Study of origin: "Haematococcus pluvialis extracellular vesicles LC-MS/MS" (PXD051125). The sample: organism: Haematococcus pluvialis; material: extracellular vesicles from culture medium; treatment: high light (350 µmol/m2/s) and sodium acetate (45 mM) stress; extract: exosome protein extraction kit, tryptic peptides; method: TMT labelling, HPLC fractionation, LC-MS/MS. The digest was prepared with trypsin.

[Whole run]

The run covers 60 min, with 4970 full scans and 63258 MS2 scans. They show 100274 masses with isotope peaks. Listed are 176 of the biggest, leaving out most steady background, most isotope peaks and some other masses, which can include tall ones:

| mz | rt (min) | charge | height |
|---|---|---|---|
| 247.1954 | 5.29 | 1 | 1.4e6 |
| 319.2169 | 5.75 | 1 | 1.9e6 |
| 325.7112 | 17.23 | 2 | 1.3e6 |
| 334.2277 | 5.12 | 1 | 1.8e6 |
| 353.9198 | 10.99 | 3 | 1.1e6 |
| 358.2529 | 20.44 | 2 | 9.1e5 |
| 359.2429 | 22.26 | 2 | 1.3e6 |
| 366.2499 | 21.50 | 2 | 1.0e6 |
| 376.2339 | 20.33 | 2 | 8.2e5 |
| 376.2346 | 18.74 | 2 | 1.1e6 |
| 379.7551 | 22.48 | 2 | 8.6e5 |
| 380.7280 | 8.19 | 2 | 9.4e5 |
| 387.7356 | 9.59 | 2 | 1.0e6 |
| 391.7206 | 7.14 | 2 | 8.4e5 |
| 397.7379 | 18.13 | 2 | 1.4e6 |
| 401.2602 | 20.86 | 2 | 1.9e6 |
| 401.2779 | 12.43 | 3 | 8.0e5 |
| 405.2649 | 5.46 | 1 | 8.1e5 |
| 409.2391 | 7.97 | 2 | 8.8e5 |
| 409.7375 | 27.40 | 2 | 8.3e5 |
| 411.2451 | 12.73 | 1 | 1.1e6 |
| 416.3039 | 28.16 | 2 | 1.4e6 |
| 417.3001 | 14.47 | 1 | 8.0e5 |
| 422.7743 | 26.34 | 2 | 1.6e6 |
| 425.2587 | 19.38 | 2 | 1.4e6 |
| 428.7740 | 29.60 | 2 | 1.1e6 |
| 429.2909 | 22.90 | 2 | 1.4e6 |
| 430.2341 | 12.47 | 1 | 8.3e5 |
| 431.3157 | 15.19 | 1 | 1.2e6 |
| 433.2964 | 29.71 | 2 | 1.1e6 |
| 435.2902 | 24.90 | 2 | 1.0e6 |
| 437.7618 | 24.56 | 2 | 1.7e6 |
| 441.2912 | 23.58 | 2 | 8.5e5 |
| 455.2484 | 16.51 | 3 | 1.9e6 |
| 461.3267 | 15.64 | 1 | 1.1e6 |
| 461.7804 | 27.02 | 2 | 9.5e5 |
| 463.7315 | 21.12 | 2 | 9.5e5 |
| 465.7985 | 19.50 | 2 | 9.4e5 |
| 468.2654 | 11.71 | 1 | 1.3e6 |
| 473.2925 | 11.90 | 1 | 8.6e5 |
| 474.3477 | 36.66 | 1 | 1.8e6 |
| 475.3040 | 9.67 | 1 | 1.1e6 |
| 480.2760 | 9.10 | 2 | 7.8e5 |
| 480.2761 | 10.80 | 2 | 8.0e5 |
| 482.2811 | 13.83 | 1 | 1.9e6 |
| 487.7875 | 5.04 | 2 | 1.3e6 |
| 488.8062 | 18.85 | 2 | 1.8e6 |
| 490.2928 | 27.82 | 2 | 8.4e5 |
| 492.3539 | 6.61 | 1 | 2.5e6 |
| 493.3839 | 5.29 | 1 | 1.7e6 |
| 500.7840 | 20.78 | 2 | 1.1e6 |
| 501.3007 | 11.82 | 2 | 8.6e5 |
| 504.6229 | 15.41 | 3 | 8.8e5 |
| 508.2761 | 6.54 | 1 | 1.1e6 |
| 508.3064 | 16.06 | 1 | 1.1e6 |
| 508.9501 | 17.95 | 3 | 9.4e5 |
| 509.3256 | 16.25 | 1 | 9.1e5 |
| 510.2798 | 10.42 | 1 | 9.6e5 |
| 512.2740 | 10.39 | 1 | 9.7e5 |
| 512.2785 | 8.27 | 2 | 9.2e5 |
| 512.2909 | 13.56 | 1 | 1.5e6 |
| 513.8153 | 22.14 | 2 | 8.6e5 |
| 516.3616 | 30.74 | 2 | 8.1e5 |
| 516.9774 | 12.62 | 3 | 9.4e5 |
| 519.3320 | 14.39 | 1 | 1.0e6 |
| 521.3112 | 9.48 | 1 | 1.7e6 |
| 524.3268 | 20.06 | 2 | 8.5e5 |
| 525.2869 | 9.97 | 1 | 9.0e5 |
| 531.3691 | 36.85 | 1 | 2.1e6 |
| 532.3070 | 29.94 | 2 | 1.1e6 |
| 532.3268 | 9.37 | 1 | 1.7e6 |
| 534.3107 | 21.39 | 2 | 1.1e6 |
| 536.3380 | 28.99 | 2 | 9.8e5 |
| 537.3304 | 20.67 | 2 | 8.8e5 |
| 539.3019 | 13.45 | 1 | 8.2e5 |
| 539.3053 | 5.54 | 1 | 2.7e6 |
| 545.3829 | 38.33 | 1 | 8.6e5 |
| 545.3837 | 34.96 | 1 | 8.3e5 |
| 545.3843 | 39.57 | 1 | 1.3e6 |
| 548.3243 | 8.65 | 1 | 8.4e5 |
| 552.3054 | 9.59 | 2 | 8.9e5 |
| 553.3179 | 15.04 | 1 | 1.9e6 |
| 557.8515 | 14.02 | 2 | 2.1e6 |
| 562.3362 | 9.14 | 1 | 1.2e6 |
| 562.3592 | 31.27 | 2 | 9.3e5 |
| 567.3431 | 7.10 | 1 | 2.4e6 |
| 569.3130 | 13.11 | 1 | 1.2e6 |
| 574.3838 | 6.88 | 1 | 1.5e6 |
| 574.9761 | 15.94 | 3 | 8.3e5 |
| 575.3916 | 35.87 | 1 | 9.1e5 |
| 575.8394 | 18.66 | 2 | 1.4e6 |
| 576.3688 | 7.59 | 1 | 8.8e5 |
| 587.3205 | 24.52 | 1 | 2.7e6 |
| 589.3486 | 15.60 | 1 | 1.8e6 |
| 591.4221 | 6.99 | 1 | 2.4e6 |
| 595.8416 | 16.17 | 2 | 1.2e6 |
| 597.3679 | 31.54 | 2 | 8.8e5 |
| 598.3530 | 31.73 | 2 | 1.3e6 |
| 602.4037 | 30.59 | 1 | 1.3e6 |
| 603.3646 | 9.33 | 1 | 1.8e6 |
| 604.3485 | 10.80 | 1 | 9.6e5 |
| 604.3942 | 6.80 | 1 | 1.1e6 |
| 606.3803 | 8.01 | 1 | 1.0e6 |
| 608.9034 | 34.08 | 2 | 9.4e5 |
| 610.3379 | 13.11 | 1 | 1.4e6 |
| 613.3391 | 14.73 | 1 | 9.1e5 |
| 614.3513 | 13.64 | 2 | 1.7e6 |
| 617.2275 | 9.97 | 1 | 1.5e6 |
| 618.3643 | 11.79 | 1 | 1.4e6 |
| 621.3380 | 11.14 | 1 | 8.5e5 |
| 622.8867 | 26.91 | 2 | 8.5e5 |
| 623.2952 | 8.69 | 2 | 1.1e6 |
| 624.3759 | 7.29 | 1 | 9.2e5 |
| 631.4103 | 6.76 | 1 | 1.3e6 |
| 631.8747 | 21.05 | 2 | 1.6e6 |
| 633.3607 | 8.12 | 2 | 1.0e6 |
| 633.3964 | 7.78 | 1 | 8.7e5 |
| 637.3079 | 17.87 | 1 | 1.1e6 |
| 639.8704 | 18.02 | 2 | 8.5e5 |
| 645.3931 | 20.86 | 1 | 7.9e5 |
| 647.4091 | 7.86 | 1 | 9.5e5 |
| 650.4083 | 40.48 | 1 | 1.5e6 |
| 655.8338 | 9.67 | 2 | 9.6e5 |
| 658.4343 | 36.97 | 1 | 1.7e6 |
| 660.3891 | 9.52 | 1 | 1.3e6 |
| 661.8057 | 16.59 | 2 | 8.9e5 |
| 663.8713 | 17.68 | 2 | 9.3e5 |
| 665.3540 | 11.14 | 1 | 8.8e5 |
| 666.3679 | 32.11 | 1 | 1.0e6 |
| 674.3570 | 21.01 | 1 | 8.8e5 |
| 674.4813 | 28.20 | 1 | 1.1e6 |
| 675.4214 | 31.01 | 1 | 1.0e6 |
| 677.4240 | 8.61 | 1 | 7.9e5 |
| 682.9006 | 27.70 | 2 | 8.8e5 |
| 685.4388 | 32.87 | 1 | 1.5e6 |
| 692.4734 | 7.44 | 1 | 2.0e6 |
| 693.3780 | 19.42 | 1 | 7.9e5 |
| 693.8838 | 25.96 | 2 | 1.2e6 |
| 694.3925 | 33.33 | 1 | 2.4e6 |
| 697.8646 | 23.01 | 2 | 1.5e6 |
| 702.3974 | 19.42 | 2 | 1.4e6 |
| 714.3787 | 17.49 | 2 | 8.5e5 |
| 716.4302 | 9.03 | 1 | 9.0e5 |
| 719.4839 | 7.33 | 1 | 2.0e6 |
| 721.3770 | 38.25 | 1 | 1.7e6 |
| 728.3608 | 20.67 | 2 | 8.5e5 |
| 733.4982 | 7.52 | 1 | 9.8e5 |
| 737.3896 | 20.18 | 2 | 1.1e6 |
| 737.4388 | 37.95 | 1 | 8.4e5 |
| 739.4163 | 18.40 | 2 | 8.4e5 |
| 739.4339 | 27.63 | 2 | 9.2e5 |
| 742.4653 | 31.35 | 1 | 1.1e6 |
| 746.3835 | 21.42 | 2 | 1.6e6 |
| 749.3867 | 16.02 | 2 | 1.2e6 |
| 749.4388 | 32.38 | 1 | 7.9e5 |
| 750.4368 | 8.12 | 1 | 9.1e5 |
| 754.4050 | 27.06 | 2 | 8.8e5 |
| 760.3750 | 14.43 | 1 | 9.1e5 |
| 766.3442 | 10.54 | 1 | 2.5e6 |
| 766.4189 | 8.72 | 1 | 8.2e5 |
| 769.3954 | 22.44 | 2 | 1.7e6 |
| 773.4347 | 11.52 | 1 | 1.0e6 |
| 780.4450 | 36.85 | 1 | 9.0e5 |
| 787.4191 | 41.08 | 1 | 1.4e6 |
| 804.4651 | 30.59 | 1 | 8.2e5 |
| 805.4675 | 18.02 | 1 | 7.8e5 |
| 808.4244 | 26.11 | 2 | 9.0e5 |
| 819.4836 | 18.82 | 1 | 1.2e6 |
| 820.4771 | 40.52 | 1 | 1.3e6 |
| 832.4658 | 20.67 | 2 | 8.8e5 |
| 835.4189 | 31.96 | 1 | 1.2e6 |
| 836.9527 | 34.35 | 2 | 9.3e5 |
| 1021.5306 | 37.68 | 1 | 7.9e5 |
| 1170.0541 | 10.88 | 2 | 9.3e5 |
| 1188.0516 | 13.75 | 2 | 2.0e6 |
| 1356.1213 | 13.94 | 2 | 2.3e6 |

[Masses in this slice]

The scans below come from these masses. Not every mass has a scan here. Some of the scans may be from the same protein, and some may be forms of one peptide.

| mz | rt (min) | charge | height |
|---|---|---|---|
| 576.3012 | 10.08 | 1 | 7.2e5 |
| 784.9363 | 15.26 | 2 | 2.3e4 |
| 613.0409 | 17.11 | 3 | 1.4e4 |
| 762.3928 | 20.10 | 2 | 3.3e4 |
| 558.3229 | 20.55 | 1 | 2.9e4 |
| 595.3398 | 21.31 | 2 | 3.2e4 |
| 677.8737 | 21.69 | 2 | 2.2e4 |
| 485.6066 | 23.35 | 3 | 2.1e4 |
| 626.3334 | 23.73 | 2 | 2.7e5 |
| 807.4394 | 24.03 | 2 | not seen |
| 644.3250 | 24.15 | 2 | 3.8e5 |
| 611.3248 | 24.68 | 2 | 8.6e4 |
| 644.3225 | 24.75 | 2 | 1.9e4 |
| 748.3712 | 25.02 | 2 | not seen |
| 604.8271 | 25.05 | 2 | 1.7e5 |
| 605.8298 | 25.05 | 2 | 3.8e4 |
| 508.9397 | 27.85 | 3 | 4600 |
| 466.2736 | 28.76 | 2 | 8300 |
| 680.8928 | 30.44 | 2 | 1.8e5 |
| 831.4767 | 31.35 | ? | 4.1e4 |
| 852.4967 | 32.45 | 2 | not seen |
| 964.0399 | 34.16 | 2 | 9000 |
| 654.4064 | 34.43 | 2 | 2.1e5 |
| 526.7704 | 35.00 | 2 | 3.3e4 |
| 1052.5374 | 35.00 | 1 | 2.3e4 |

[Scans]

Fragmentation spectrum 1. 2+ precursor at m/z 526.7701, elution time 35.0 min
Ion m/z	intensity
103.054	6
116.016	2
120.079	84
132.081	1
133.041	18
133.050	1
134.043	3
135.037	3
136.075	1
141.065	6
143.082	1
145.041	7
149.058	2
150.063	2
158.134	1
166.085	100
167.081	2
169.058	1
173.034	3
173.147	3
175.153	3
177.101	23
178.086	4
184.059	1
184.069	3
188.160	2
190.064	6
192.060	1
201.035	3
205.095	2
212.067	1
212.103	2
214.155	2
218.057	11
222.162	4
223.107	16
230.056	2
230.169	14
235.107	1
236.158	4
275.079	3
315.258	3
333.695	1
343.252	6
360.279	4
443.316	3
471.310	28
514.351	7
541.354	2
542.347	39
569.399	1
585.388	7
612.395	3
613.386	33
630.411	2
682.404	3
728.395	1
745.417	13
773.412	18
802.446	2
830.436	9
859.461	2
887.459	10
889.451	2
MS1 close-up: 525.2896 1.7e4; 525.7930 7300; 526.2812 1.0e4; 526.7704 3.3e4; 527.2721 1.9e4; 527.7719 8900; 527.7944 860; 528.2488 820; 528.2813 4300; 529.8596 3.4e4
Ranked matches:
  [+229.1629]-LQAAC[+57.0215]GGF (0.99)
Annotation:
166.085  y1
223.107  y2
343.252  b1
471.310  b2
542.347  b3
613.386  b4
773.412  b5
830.436  b6
887.459  b7
205.095  y2-H2O
315.258  a1
443.316  a2
514.351  a3
585.388  a4
745.417  a5
859.461  a7
143.082  internal AA
190.064  internal C[+57.0215]G-CO
218.057  internal C[+57.0215]G
275.079  internal C[+57.0215]GG
120.079  Imm-F
133.041  Imm-C(cam)
230.169  whole tag
134.043  Imm-C(cam) isotope

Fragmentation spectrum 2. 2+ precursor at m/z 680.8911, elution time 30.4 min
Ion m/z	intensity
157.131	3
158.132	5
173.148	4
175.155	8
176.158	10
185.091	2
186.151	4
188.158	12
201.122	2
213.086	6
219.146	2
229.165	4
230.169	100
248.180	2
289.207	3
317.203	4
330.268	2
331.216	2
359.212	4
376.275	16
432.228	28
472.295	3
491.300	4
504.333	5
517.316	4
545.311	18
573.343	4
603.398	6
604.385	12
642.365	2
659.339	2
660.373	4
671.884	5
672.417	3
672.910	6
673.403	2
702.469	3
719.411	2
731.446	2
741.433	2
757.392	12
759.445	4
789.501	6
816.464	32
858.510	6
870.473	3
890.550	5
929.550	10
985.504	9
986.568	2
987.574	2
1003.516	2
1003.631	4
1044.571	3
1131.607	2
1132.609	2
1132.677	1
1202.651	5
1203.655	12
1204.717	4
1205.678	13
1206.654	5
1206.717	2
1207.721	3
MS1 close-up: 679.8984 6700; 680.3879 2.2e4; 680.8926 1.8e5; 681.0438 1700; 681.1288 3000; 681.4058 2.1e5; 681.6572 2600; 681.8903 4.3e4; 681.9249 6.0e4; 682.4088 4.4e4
Ranked matches:
  [+229.1629]-SDIPDIDK[+229.1629] (0.99)
Annotation:
376.275  y1
491.300  y2
604.385  y3
719.411  y4
816.464  y5
929.550  y6
1044.571  y7
317.203  b1
432.228  b2
545.311  b3
642.365  b4
757.392  b5
870.473  b6
985.504  b7
289.207  a1
517.316  a3
671.884  parent-H2O^2+
230.169  whole tag

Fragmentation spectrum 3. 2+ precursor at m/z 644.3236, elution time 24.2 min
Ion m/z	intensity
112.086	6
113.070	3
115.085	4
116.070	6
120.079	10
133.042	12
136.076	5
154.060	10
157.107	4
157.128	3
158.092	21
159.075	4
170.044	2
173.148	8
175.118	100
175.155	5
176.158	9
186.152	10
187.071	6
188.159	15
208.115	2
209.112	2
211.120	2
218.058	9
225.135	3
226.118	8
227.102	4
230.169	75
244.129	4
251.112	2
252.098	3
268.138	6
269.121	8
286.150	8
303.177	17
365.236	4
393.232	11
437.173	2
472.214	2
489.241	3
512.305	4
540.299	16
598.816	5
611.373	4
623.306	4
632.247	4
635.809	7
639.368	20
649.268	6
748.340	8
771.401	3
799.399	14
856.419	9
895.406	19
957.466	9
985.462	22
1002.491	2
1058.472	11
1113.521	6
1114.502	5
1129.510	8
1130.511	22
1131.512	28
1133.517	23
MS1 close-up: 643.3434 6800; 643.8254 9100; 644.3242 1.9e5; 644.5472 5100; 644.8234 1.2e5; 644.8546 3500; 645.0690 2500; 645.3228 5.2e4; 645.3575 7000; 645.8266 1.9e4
Ranked matches:
  [+229.1629]-YFVC[+57.0215]GEQR (0.99)
Annotation:
175.118  y1
303.177  y2
489.241  y4
649.268  y5
748.340  y6
895.406  y7
393.232  b1
540.299  b2
639.368  b3
799.399  b4
856.419  b5
985.462  b6
1113.521  b7
157.107  y1-H2O
158.092  y1-NH3
286.150  y2-NH3
472.214  y4-NH3
632.247  y5-NH3
365.236  a1
512.305  a2
611.373  a3
771.401  a4
957.466  a6
635.809  parent-NH3^2+
159.075  internal GE-CO
187.071  internal GE
218.058  internal C[+57.0215]G
112.086  Imm-R-NH3
120.079  Imm-F
133.042  Imm-C(cam)
136.076  Imm-Y
230.169  whole tag

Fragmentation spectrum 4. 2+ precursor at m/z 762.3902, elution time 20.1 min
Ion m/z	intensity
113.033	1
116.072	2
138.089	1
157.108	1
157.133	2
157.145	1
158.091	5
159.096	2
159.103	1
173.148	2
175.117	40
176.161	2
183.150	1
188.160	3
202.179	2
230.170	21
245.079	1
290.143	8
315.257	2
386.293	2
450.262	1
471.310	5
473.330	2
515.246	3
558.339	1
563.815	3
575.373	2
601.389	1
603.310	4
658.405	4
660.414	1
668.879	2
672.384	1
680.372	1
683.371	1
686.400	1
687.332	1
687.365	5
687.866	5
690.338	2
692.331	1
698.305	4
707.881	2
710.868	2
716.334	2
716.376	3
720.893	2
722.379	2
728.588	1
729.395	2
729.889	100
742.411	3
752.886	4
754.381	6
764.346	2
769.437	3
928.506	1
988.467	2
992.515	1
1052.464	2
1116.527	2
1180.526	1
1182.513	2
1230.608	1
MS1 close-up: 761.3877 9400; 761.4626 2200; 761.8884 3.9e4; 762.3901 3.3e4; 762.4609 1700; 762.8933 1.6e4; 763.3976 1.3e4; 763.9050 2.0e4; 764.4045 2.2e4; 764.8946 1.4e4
Ranked matches:
  [+229.1629]-LQSQM[+15.9949]SALEDR with an M+1 precursor (0.99)
Annotation:
175.117  y1
290.143  y2
603.310  y5
690.338  y6
1052.464  y9
1180.526  y10
471.310  b2
558.339  b3
686.400  b4
157.108  y1-H2O
158.091  y1-NH3
515.246  y4-NH3
988.467  y9-CH4SO
1116.527  y10-CH4SO
769.437  b5-CH4SO
315.257  a1
658.405  a4
729.889  parent-CH4SO^2+
752.886  parent-H2O^2+
230.170  whole tag

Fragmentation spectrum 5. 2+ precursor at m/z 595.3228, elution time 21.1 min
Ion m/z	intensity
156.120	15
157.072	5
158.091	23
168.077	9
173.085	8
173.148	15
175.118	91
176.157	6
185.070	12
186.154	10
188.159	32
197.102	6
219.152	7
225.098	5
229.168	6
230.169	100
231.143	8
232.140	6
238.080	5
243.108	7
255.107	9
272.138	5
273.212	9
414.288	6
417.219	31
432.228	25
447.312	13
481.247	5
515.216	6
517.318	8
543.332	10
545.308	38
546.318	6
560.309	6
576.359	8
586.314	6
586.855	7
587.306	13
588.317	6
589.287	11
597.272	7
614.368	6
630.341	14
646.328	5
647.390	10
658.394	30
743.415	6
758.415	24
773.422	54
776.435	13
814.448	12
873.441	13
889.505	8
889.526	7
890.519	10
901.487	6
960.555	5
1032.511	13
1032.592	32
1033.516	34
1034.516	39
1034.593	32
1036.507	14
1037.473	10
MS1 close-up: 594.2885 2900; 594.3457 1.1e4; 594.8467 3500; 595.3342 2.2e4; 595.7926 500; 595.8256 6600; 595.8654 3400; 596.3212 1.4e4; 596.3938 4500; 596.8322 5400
Ranked matches:
  [+229.1629]-SDILDQNR (0.99)
Annotation:
175.118  y1
417.219  y3
758.415  y6
873.441  y7
432.228  b2
545.308  b3
658.394  b4
773.422  b5
901.487  b6
158.091  y1-NH3
515.216  y4-NH3
517.318  a3
586.314  parent-H2O^2+
230.169  whole tag

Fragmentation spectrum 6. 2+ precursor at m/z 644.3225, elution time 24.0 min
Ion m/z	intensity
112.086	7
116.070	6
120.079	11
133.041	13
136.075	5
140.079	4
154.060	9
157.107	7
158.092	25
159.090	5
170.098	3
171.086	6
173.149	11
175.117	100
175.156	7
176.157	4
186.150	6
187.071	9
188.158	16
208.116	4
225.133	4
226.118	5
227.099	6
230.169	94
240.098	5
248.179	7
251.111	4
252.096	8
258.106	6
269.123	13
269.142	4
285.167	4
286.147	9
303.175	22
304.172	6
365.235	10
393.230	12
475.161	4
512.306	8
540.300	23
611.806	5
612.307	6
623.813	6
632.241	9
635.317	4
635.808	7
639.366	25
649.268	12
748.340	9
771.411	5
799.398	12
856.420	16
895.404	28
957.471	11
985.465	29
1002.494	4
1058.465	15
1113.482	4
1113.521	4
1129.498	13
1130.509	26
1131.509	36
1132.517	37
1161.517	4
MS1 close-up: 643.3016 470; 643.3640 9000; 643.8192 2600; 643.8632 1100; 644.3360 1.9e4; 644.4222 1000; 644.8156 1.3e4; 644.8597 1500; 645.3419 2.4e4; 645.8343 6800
Same precursor as scan 3 and at about the same time. Recurring here: scan 3's b5, b6, b7, y1, y2, y5, y6 and y7.
Ranked matches:
  [+229.1629]-YFVC[+57.0215]GEQR (0.99)
Annotation:
175.117  y1
303.175  y2
649.268  y5
748.340  y6
895.404  y7
393.230  b1
540.300  b2
639.366  b3
799.398  b4
856.420  b5
985.465  b6
1113.521  b7
157.107  y1-H2O
158.092  y1-NH3
285.167  y2-H2O
286.147  y2-NH3
632.241  y5-NH3
365.235  a1
512.306  a2
957.471  a6
635.317  parent-H2O^2+
635.808  parent-NH3^2+
187.071  internal GE
240.098  internal EQ-H2O
258.106  internal EQ
475.161  internal C[+57.0215]GEQ
112.086  Imm-R-NH3
120.079  Imm-F
133.041  Imm-C(cam)
136.075  Imm-Y
230.169  whole tag

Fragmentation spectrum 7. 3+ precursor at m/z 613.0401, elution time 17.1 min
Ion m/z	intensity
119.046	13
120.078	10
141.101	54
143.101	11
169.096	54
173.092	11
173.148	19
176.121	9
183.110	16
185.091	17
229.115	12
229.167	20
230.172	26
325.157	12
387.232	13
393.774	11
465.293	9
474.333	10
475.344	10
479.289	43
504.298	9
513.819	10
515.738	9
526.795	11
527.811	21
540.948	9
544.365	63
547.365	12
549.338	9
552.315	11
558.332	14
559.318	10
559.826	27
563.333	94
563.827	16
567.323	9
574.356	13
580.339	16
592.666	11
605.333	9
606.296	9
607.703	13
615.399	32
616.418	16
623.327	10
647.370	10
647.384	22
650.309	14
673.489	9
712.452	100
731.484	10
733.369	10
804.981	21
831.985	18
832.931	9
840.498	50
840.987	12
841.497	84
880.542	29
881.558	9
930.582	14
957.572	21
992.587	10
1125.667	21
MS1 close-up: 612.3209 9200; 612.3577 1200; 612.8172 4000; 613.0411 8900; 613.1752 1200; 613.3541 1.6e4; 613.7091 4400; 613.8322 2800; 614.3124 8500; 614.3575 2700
Ranked matches:
  [+229.1629]-GSK[+229.1629]PEPAPAPAK[+229.1629] (0.99)
Annotation:
544.365  y3
615.399  y4
712.452  y5
880.542  y7
731.484  b3
957.572  b5
479.289  b5^2+
527.811  b6^2+
1125.667  b7
563.333  b7^2+
647.384  b9^2+

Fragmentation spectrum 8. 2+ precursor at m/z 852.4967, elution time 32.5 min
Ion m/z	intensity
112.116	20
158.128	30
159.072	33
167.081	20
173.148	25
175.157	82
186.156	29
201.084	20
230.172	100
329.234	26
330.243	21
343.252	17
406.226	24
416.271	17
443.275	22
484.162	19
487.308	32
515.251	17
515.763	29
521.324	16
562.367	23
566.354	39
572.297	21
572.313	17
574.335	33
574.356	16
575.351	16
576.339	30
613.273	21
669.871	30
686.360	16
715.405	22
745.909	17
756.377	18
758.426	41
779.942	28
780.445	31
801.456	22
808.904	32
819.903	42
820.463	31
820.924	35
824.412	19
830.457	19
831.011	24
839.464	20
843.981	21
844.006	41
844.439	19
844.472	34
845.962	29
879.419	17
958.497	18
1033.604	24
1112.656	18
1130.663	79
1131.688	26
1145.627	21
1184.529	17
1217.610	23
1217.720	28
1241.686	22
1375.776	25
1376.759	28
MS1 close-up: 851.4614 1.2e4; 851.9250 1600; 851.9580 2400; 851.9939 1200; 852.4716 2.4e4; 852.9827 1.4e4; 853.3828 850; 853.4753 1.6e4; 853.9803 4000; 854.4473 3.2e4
Ranked matches:
  [+229.1629]-VSASPSAEALVSK[+229.1629] (0.99)
Annotation:
562.367  y3
1033.604  y8
1130.663  y9
1375.776  y12
329.234  b1
416.271  b2
487.308  b3
574.335  b4
758.426  b6
958.497  b8
1241.686  b11
1112.656  y9-H2O
843.981  parent-NH3^2+

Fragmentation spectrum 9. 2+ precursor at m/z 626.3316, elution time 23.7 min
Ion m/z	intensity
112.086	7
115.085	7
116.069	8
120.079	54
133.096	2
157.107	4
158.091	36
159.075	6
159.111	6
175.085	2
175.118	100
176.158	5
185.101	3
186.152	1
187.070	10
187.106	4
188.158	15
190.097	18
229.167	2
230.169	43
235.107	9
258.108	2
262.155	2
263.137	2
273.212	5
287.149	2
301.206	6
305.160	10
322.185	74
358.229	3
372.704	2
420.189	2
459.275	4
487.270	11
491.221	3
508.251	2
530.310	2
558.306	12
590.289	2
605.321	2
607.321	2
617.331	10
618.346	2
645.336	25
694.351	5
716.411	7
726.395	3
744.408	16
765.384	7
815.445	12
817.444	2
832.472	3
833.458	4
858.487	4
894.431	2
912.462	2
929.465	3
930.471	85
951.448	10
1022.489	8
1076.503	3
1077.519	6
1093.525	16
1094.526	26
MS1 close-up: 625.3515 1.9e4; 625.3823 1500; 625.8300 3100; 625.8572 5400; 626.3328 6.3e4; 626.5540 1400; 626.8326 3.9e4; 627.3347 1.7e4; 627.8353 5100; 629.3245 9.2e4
Ranked matches:
  [+229.1629]-AGEASVADFR (0.99)
Annotation:
175.118  y1
322.185  y2
508.251  y4
607.321  y5
694.351  y6
765.384  y7
894.431  y8
951.448  y9
301.206  b1
358.229  b2
487.270  b3
558.306  b4
645.336  b5
744.408  b6
815.445  b7
930.471  b8
157.107  y1-H2O
158.091  y1-NH3
305.160  y2-NH3
420.189  y3-NH3
491.221  y4-NH3
590.289  y5-NH3
726.395  b6-H2O
912.462  b8-H2O
273.212  a1
459.275  a3
530.310  a4
716.411  a6
617.331  parent-H2O^2+
159.075  internal AS
159.111  internal SV-CO
187.070  internal GE
187.106  internal SV
258.108  internal GEA
112.086  Imm-R-NH3
120.079  Imm-F
230.169  whole tag

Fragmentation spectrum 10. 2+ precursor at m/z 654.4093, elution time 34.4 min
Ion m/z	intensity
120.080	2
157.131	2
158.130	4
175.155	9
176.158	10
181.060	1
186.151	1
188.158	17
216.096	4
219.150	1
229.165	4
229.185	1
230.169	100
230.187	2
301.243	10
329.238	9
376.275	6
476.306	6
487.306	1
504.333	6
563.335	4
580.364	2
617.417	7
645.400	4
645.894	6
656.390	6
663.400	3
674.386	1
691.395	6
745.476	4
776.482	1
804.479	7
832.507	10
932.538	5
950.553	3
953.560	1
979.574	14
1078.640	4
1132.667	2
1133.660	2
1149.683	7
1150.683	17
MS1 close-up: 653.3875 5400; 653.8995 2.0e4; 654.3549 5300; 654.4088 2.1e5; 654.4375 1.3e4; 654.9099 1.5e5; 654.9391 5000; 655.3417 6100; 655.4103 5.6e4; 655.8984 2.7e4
Ranked matches:
  [+229.1629]-VFSQLQK[+229.1629] (0.95)
Annotation:
376.275  y1
504.333  y2
617.417  y3
745.476  y4
832.507  y5
979.574  y6
329.238  b1
476.306  b2
563.335  b3
691.395  b4
804.479  b5
932.538  b6
487.306  y2-NH3
301.243  a1
663.400  a4
776.482  a5
645.400  parent-H2O^2+
645.894  parent-NH3^2+
120.080  Imm-F
230.169  whole tag

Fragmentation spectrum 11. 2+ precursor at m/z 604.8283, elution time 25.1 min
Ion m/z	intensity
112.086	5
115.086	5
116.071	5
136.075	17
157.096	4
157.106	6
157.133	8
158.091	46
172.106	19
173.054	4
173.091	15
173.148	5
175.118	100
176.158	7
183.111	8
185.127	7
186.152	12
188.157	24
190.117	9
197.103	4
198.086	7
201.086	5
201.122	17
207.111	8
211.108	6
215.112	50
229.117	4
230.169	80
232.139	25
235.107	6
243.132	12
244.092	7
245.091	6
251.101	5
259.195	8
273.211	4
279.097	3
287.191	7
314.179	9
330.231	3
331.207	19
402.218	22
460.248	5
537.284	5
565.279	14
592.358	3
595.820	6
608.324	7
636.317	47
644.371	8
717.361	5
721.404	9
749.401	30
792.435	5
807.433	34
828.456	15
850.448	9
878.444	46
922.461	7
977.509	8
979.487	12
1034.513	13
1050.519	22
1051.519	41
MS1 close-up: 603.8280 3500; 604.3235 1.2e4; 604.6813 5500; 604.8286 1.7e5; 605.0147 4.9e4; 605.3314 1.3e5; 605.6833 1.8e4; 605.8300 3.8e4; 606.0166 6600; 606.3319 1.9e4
Ranked matches:
  [+229.1629]-GDYAIEVGR (0.99)
Annotation:
175.118  y1
232.139  y2
331.207  y3
460.248  y4
644.371  y6
807.433  y7
922.461  y8
287.191  b1
402.218  b2
565.279  b3
636.317  b4
749.401  b5
878.444  b6
977.509  b7
157.106  y1-H2O
158.091  y1-NH3
215.112  y2-NH3
314.179  y3-NH3
259.195  a1
537.284  a3
608.324  a4
721.404  a5
850.448  a6
595.820  parent-H2O^2+
157.096  internal VG
157.133  internal AI-CO
185.127  internal AI
201.122  internal EV-CO
207.111  internal YA-CO
211.108  internal EV-H2O
229.117  internal EV
235.107  internal YA
243.132  internal IE
251.101  internal DY-CO
279.097  internal DY
112.086  Imm-R-NH3
136.075  Imm-Y
230.169  whole tag

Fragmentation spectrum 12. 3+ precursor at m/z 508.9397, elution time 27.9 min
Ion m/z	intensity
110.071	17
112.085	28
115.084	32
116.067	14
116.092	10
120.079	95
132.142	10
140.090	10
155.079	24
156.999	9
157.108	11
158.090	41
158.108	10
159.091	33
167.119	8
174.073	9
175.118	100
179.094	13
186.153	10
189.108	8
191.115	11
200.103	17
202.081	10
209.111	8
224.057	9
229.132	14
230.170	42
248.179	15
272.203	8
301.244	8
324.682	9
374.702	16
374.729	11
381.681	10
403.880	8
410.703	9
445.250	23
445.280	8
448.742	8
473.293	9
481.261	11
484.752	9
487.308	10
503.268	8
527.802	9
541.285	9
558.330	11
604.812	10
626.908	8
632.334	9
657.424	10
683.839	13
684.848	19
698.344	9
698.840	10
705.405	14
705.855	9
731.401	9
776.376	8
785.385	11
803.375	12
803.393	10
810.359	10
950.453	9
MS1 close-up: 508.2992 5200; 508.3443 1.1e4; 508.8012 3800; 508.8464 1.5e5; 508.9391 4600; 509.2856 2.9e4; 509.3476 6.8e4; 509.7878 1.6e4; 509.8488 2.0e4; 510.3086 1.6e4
Ranked matches:
  [+229.1629]-FRDGDFIQAAR (0.99)
Annotation:
175.118  y1
445.250  y4
558.330  y5
705.405  y6
324.682  b3^2+
410.703  b5^2+
604.812  b8^2+
157.108  y1-H2O
158.090  y1-NH3
229.132  y2-NH3
803.393  b5-NH3
950.453  b6-NH3
503.268  parent-NH3^3+
112.085  Imm-R-NH3
120.079  Imm-F
230.170  whole tag

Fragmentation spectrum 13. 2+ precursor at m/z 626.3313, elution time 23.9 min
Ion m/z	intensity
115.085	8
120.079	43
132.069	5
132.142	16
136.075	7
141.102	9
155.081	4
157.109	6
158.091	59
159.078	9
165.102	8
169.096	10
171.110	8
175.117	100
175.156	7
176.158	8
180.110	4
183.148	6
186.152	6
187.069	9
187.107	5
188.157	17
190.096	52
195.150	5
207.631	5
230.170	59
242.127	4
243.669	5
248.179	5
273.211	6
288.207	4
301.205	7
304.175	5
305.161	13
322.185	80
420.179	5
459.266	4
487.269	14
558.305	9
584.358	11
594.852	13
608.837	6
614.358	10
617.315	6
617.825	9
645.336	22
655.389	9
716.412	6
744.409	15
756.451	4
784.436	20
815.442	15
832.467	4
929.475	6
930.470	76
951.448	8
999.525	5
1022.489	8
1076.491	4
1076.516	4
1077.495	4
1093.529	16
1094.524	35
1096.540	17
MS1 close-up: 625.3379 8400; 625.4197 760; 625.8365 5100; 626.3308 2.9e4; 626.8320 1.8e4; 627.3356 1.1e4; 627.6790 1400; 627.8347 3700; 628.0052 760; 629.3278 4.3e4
Same precursor as scan 9 and at about the same time. The peaks in common include scan 9's b4, b5, b6, b7, b8, y1, y2 and y9.
Ranked matches:
  [+229.1629]-AGEASVADFR (0.99)
Annotation:
175.117  y1
322.185  y2
951.448  y9
301.205  b1
487.269  b3
558.305  b4
645.336  b5
744.409  b6
815.442  b7
930.470  b8
157.109  y1-H2O
158.091  y1-NH3
304.175  y2-H2O
305.161  y2-NH3
420.179  y3-NH3
273.211  a1
716.412  a6
617.315  parent-H2O^2+
169.096  internal SV-H2O
171.110  internal VA
187.069  internal GE
187.107  internal SV
120.079  Imm-F
230.170  whole tag

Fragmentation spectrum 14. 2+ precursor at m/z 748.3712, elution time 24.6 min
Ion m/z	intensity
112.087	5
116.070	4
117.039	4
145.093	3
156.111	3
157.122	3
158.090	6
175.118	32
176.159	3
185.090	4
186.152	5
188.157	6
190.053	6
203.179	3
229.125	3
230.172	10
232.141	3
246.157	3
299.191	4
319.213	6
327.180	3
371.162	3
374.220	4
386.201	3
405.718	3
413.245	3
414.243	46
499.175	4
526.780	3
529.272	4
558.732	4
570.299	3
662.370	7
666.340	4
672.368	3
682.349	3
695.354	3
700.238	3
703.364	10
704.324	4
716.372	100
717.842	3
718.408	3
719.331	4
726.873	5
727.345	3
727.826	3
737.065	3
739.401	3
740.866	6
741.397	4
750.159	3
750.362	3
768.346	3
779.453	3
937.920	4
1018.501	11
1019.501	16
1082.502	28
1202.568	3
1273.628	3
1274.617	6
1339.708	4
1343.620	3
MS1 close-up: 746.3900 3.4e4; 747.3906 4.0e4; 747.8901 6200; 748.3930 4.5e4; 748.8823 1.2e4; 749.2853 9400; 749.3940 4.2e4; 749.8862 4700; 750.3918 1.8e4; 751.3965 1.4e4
Ranked matches:
  [+229.1629]-SGM[+15.9949]AVFEDPAAR (0.55)
Annotation:
175.118  y1
246.157  y2
414.243  y4
529.272  y5
374.220  b2
1082.502  b8
158.090  y1-NH3
1018.501  b8-CH4SO
716.372  parent-CH4SO^2+
112.087  Imm-R-NH3

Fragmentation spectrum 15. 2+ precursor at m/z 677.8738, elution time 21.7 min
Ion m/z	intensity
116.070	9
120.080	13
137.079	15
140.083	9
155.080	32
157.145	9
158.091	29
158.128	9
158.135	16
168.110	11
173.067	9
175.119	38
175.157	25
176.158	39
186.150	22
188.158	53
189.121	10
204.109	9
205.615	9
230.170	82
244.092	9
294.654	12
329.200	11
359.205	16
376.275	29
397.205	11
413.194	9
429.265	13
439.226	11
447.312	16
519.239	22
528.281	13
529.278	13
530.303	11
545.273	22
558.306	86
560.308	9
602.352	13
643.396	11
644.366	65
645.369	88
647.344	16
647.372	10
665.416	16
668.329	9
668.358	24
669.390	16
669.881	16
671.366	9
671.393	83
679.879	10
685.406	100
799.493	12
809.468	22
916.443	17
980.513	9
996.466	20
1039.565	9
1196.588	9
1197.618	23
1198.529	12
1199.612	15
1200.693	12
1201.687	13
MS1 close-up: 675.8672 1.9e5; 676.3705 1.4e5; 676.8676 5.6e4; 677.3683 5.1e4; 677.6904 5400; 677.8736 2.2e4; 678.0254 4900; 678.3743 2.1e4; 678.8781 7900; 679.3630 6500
Ranked matches:
  [+229.1629]-EGEGSAFAK[+229.1629] with an M+1 precursor (0.60)
Annotation:
376.275  y1
447.312  y2
665.416  y4
809.468  y6
545.273  b3
120.080  Imm-F
230.170  whole tag

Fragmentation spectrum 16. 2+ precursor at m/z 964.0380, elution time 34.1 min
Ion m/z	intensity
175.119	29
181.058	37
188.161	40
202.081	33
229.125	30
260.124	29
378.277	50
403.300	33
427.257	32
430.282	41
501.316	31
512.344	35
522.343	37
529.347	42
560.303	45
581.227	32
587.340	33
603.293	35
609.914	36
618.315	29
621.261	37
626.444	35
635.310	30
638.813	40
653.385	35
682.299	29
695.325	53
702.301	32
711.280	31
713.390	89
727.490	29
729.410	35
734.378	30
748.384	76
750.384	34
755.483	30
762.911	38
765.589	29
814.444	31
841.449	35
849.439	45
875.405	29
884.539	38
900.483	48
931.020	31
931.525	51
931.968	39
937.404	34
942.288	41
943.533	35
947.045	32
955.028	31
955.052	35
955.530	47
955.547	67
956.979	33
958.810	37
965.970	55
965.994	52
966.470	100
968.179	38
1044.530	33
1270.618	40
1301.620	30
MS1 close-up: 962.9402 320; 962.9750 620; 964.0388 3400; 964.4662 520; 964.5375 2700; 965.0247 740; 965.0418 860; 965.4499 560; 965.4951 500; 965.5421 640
Ranked matches:
  [+229.1629]-VVVVEQTETPEQLAR (0.99)
Annotation:
175.119  y1
713.390  y6
814.444  y7
1044.530  y9
1301.620  y11
750.384  y13^2+
626.444  b4
755.483  b5
727.490  a5
955.028  parent-H2O^2+
955.530  parent-NH3^2+

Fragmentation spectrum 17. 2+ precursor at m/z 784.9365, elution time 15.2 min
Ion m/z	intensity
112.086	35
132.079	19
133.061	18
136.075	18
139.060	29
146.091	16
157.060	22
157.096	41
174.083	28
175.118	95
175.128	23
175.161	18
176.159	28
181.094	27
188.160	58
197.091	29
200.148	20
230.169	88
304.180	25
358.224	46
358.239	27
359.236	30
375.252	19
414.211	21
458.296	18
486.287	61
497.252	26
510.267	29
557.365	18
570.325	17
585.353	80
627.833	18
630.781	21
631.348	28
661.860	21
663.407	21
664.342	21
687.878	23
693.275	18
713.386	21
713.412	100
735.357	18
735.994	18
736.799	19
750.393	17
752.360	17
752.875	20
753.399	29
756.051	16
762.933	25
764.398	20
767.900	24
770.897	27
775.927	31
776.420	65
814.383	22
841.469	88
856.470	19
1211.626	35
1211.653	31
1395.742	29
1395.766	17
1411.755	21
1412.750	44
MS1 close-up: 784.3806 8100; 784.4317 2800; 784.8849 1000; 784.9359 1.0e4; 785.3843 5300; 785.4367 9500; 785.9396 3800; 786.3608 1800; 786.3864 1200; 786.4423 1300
Ranked matches:
  [+229.1629]-QQVQQPSLQQR (0.99)
Annotation:
175.118  y1
631.348  y5
856.470  y7
1211.653  y10
358.224  b1
486.287  b2
585.353  b3
713.412  b4
841.469  b5
414.211  y3-NH3
458.296  a2
557.365  a3
775.927  parent-H2O^2+
776.420  parent-NH3^2+
112.086  Imm-R-NH3
230.169  whole tag

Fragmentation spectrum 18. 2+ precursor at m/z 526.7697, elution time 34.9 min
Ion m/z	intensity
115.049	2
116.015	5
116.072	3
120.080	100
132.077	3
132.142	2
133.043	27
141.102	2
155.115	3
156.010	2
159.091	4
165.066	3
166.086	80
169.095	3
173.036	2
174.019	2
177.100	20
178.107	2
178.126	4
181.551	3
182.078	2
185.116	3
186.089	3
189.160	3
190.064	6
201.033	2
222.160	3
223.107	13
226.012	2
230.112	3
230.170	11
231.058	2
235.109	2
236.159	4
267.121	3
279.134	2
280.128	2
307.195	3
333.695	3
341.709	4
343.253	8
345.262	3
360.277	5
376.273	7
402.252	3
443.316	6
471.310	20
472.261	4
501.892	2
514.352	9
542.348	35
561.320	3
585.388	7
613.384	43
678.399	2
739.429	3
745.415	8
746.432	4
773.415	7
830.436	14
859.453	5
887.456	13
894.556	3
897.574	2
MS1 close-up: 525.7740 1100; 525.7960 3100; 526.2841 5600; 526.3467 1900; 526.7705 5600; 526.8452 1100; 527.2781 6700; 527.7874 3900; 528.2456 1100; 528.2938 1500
The same precursor as scan 1 and at about the same time. Recurring here: that scan's b2, b3, b4, b5, b6, b7, y1 and y2.
Ranked matches:
  [+229.1629]-LQAAC[+57.0215]GGF (0.99)
Annotation:
166.086  y1
223.107  y2
280.128  y3
343.253  b1
471.310  b2
542.348  b3
613.384  b4
773.415  b5
830.436  b6
887.456  b7
443.316  a2
514.352  a3
585.388  a4
745.415  a5
115.049  internal GG
120.080  Imm-F
133.043  Imm-C(cam)
230.170  whole tag

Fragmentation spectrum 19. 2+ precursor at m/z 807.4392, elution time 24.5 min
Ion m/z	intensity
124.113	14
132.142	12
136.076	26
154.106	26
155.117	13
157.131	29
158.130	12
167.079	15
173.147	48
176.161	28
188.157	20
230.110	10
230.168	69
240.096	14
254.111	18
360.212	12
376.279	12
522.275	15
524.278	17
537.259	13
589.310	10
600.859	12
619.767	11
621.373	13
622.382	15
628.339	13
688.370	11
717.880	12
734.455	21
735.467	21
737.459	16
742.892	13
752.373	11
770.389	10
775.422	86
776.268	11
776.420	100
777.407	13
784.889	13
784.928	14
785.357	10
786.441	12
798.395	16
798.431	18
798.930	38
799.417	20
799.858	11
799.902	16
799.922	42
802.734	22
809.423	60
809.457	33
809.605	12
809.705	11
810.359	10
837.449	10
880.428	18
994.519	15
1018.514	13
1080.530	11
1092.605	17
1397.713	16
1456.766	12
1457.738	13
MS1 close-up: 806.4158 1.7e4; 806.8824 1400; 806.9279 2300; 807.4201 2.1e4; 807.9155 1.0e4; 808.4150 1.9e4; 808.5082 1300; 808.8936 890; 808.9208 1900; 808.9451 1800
Ranked matches:
  [+229.1629]-EYTEQLSSAK[+229.1629] (0.85)
Annotation:
376.279  y1
621.373  y4
734.455  y5
1092.605  y8
628.339  y9^2+
522.275  b2
752.373  b4
880.428  b5
1080.530  b7
798.431  parent-H2O^2+
798.930  parent-NH3^2+
136.076  Imm-Y
230.168  whole tag

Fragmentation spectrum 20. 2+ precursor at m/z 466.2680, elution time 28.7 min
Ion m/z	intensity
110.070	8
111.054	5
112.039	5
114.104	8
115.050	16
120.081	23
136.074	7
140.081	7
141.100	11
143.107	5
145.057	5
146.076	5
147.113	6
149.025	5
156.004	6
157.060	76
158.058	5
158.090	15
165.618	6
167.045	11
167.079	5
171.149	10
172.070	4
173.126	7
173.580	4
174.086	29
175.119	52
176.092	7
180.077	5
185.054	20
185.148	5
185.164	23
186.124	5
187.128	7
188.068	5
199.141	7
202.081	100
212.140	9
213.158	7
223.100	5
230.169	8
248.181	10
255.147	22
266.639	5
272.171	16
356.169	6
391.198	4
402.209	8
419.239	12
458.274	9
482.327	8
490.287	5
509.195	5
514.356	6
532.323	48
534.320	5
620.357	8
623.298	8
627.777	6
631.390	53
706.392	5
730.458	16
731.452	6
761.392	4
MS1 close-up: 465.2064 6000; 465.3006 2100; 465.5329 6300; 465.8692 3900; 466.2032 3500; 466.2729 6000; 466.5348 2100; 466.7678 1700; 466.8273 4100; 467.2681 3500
Ranked matches:
  SNVVLFPR (0.99)
Annotation:
175.119  y1
272.171  y2
419.239  y3
532.323  y4
631.390  y5
730.458  y6
202.081  b2
158.090  y1-NH3
255.147  y2-NH3
402.209  y3-NH3
185.054  b2-NH3
174.086  a2
171.149  internal VV-CO
185.164  internal VL-CO
199.141  internal VV
213.158  internal VL
120.081  Imm-F

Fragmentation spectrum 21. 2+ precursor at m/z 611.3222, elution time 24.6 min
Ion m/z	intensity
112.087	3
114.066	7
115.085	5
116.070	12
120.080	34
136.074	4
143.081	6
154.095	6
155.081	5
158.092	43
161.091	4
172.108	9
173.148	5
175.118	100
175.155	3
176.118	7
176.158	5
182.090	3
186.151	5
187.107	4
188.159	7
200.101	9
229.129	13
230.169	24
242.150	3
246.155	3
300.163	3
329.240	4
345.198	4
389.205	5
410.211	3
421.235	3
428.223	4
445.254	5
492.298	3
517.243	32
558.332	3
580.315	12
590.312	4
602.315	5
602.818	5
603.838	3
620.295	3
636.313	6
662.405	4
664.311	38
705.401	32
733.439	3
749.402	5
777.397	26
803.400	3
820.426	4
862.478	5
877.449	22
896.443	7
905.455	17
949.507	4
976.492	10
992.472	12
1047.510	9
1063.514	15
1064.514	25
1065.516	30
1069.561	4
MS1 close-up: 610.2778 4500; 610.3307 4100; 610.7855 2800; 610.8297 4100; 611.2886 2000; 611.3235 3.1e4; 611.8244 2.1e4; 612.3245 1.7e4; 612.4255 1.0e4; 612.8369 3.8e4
Compared with scan 12, this peptide measures about 303.17 Da lighter. Shared peaks include scan 12's y1, y4, y5 and y6.
Ranked matches:
  [+229.1629]-DGDFIQAAR (0.99)
Annotation:
175.118  y1
246.155  y2
445.254  y4
558.332  y5
705.401  y6
820.426  y7
877.449  y8
345.198  b1
517.243  b3
664.311  b4
777.397  b5
905.455  b6
976.492  b7
158.092  y1-NH3
229.129  y2-NH3
300.163  y3-NH3
428.223  y4-NH3
803.400  y7-NH3
636.313  a4
749.402  a5
602.315  parent-H2O^2+
602.818  parent-NH3^2+
115.085  internal AA-CO
143.081  internal AA
172.108  internal QA-CO
200.101  internal QA
242.150  internal IQ
112.087  Imm-R-NH3
120.080  Imm-F
230.169  whole tag

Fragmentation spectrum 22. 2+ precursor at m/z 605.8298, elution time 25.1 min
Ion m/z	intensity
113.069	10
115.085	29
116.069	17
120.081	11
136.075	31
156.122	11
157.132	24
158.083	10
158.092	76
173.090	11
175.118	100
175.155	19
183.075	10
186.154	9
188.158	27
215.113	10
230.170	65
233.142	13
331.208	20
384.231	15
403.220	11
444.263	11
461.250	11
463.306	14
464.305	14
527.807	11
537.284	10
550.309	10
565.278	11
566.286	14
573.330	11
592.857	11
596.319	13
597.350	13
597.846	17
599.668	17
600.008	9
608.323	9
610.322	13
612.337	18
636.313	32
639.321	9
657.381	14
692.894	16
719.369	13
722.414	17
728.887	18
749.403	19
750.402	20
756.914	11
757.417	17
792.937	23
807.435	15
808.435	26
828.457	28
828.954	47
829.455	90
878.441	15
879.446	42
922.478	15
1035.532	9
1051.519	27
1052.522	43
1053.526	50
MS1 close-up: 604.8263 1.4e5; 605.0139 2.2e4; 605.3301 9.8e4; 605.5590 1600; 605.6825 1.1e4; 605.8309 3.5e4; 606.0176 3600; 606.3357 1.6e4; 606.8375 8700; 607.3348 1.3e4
Ranked matches:
  [+229.1629]-GDYAIEVGR with an M+2 precursor (0.99)
Annotation:
175.118  y1
331.208  y3
573.330  y5
807.435  y7
922.478  y8
565.278  b3
636.313  b4
749.403  b5
878.441  b6
158.092  y1-NH3
215.113  y2-NH3
537.284  a3
608.323  a4
596.319  parent-NH3^2+
136.075  Imm-Y
230.170  whole tag
566.286  b3 isotope
750.402  b5 isotope
808.435  y7 isotope
879.446  b6 isotope

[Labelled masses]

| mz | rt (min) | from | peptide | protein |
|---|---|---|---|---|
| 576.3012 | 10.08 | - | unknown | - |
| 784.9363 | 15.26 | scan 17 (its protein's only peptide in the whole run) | [+229.1629]-QQVQQPSLQQR | Fes1 domain-containing protein (A0A6A0AKJ2) (rests on one peptide) |
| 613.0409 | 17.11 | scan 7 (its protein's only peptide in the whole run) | [+229.1629]-GSK[+229.1629]PEPAPAPAK[+229.1629] | BPH_2 domain-containing protein (A0A699ZPL9) (rests on one peptide) |
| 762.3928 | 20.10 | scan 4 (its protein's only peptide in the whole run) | [+229.1629]-LQSQM[+15.9949]SALEDR with an M+1 precursor | TPT domain-containing protein (A0A699Z837) (rests on one peptide) |
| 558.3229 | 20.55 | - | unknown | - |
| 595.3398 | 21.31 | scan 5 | [+229.1629]-SDILDQNR | Ribosomal_L14e domain-containing protein (A0A6A0A540) |
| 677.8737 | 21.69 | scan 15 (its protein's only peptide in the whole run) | [+229.1629]-EGEGSAFAK[+229.1629] with an M+1 precursor (uncertain) | DRBM domain-containing protein (A0A699YRZ7), if the peptide is right (rests on one peptide) |
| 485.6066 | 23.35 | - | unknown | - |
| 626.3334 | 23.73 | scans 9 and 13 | [+229.1629]-AGEASVADFR | 60S ribosomal protein L13 (A0A699Z908) |
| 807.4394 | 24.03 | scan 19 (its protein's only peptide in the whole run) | [+229.1629]-EYTEQLSSAK[+229.1629] | Clathrin heavy chain-like (A0A6A0A4Z3) (rests on one peptide) |
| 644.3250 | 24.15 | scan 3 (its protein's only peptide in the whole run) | [+229.1629]-YFVC[+57.0215]GEQR | Uncharacterized protein (A0A6A0A3V3) (rests on one peptide) |
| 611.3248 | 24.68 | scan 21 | [+229.1629]-DGDFIQAAR | Uncharacterized protein (A0A699YST4) |
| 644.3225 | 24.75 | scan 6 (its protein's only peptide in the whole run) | [+229.1629]-YFVC[+57.0215]GEQR | Uncharacterized protein (A0A6A0A3V3) (rests on one peptide) |
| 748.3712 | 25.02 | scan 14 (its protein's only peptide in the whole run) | [+229.1629]-SGM[+15.9949]AVFEDPAAR (uncertain) | RRM domain-containing protein (A0A699YJX7), if the peptide is right (rests on one peptide) |
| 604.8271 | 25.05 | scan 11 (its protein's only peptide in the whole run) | [+229.1629]-GDYAIEVGR | Nucleoside diphosphate kinase (A0A6A0A7C4) (rests on one peptide) |
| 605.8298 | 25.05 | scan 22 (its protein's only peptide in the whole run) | [+229.1629]-GDYAIEVGR with an M+2 precursor | Nucleoside diphosphate kinase (A0A6A0A7C4) (rests on one peptide) |
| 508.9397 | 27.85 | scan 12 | [+229.1629]-FRDGDFIQAAR | Uncharacterized protein (A0A699YST4) |
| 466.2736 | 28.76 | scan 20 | SNVVLFPR | 60S ribosomal protein L13 (A0A699Z908) |
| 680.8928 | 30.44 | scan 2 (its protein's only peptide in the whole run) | [+229.1629]-SDIPDIDK[+229.1629] | Autophagy-related protein (A0A699ZHY2) (rests on one peptide) |
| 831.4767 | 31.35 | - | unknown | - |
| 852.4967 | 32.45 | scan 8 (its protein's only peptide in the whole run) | [+229.1629]-VSASPSAEALVSK[+229.1629] | Thylakoid lumenal protein (A0A699YQT9) (rests on one peptide) |
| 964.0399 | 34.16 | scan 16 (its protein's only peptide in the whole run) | [+229.1629]-VVVVEQTETPEQLAR | DNA mismatch repair protein (A0A699YIR9) (rests on one peptide) |
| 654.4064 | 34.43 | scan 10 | [+229.1629]-VFSQLQK[+229.1629] | Ribosomal_L14e domain-containing protein (A0A6A0A540) |
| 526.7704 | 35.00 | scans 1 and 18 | [+229.1629]-LQAAC[+57.0215]GGF | Chaperonin complex component (A0A699ZTT4) |
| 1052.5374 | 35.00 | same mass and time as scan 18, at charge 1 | [+229.1629]-LQAAC[+57.0215]GGF | Chaperonin complex component (A0A699ZTT4) |

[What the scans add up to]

- Scans 5 and 10: 2 peptides of Ribosomal_L14e domain-containing protein (HaLaN_25658, A0A6A0A540, Haematococcus lacustris). These scans cover residues 28-35 and 124-130 of its 134 residues.
- Scans 9, 13 and 20: 2 peptides of 60S ribosomal protein L13 (HaLaN_16038, A0A699Z908, Haematococcus lacustris). These scans cover residues 21-28 and 35-44 of its 106 residues.
- Scans 12 and 21: 2 peptides of Uncharacterized protein (HaLaN_05087, A0A699YST4, Haematococcus lacustris). These scans cover residues 10-20 of its 176 residues.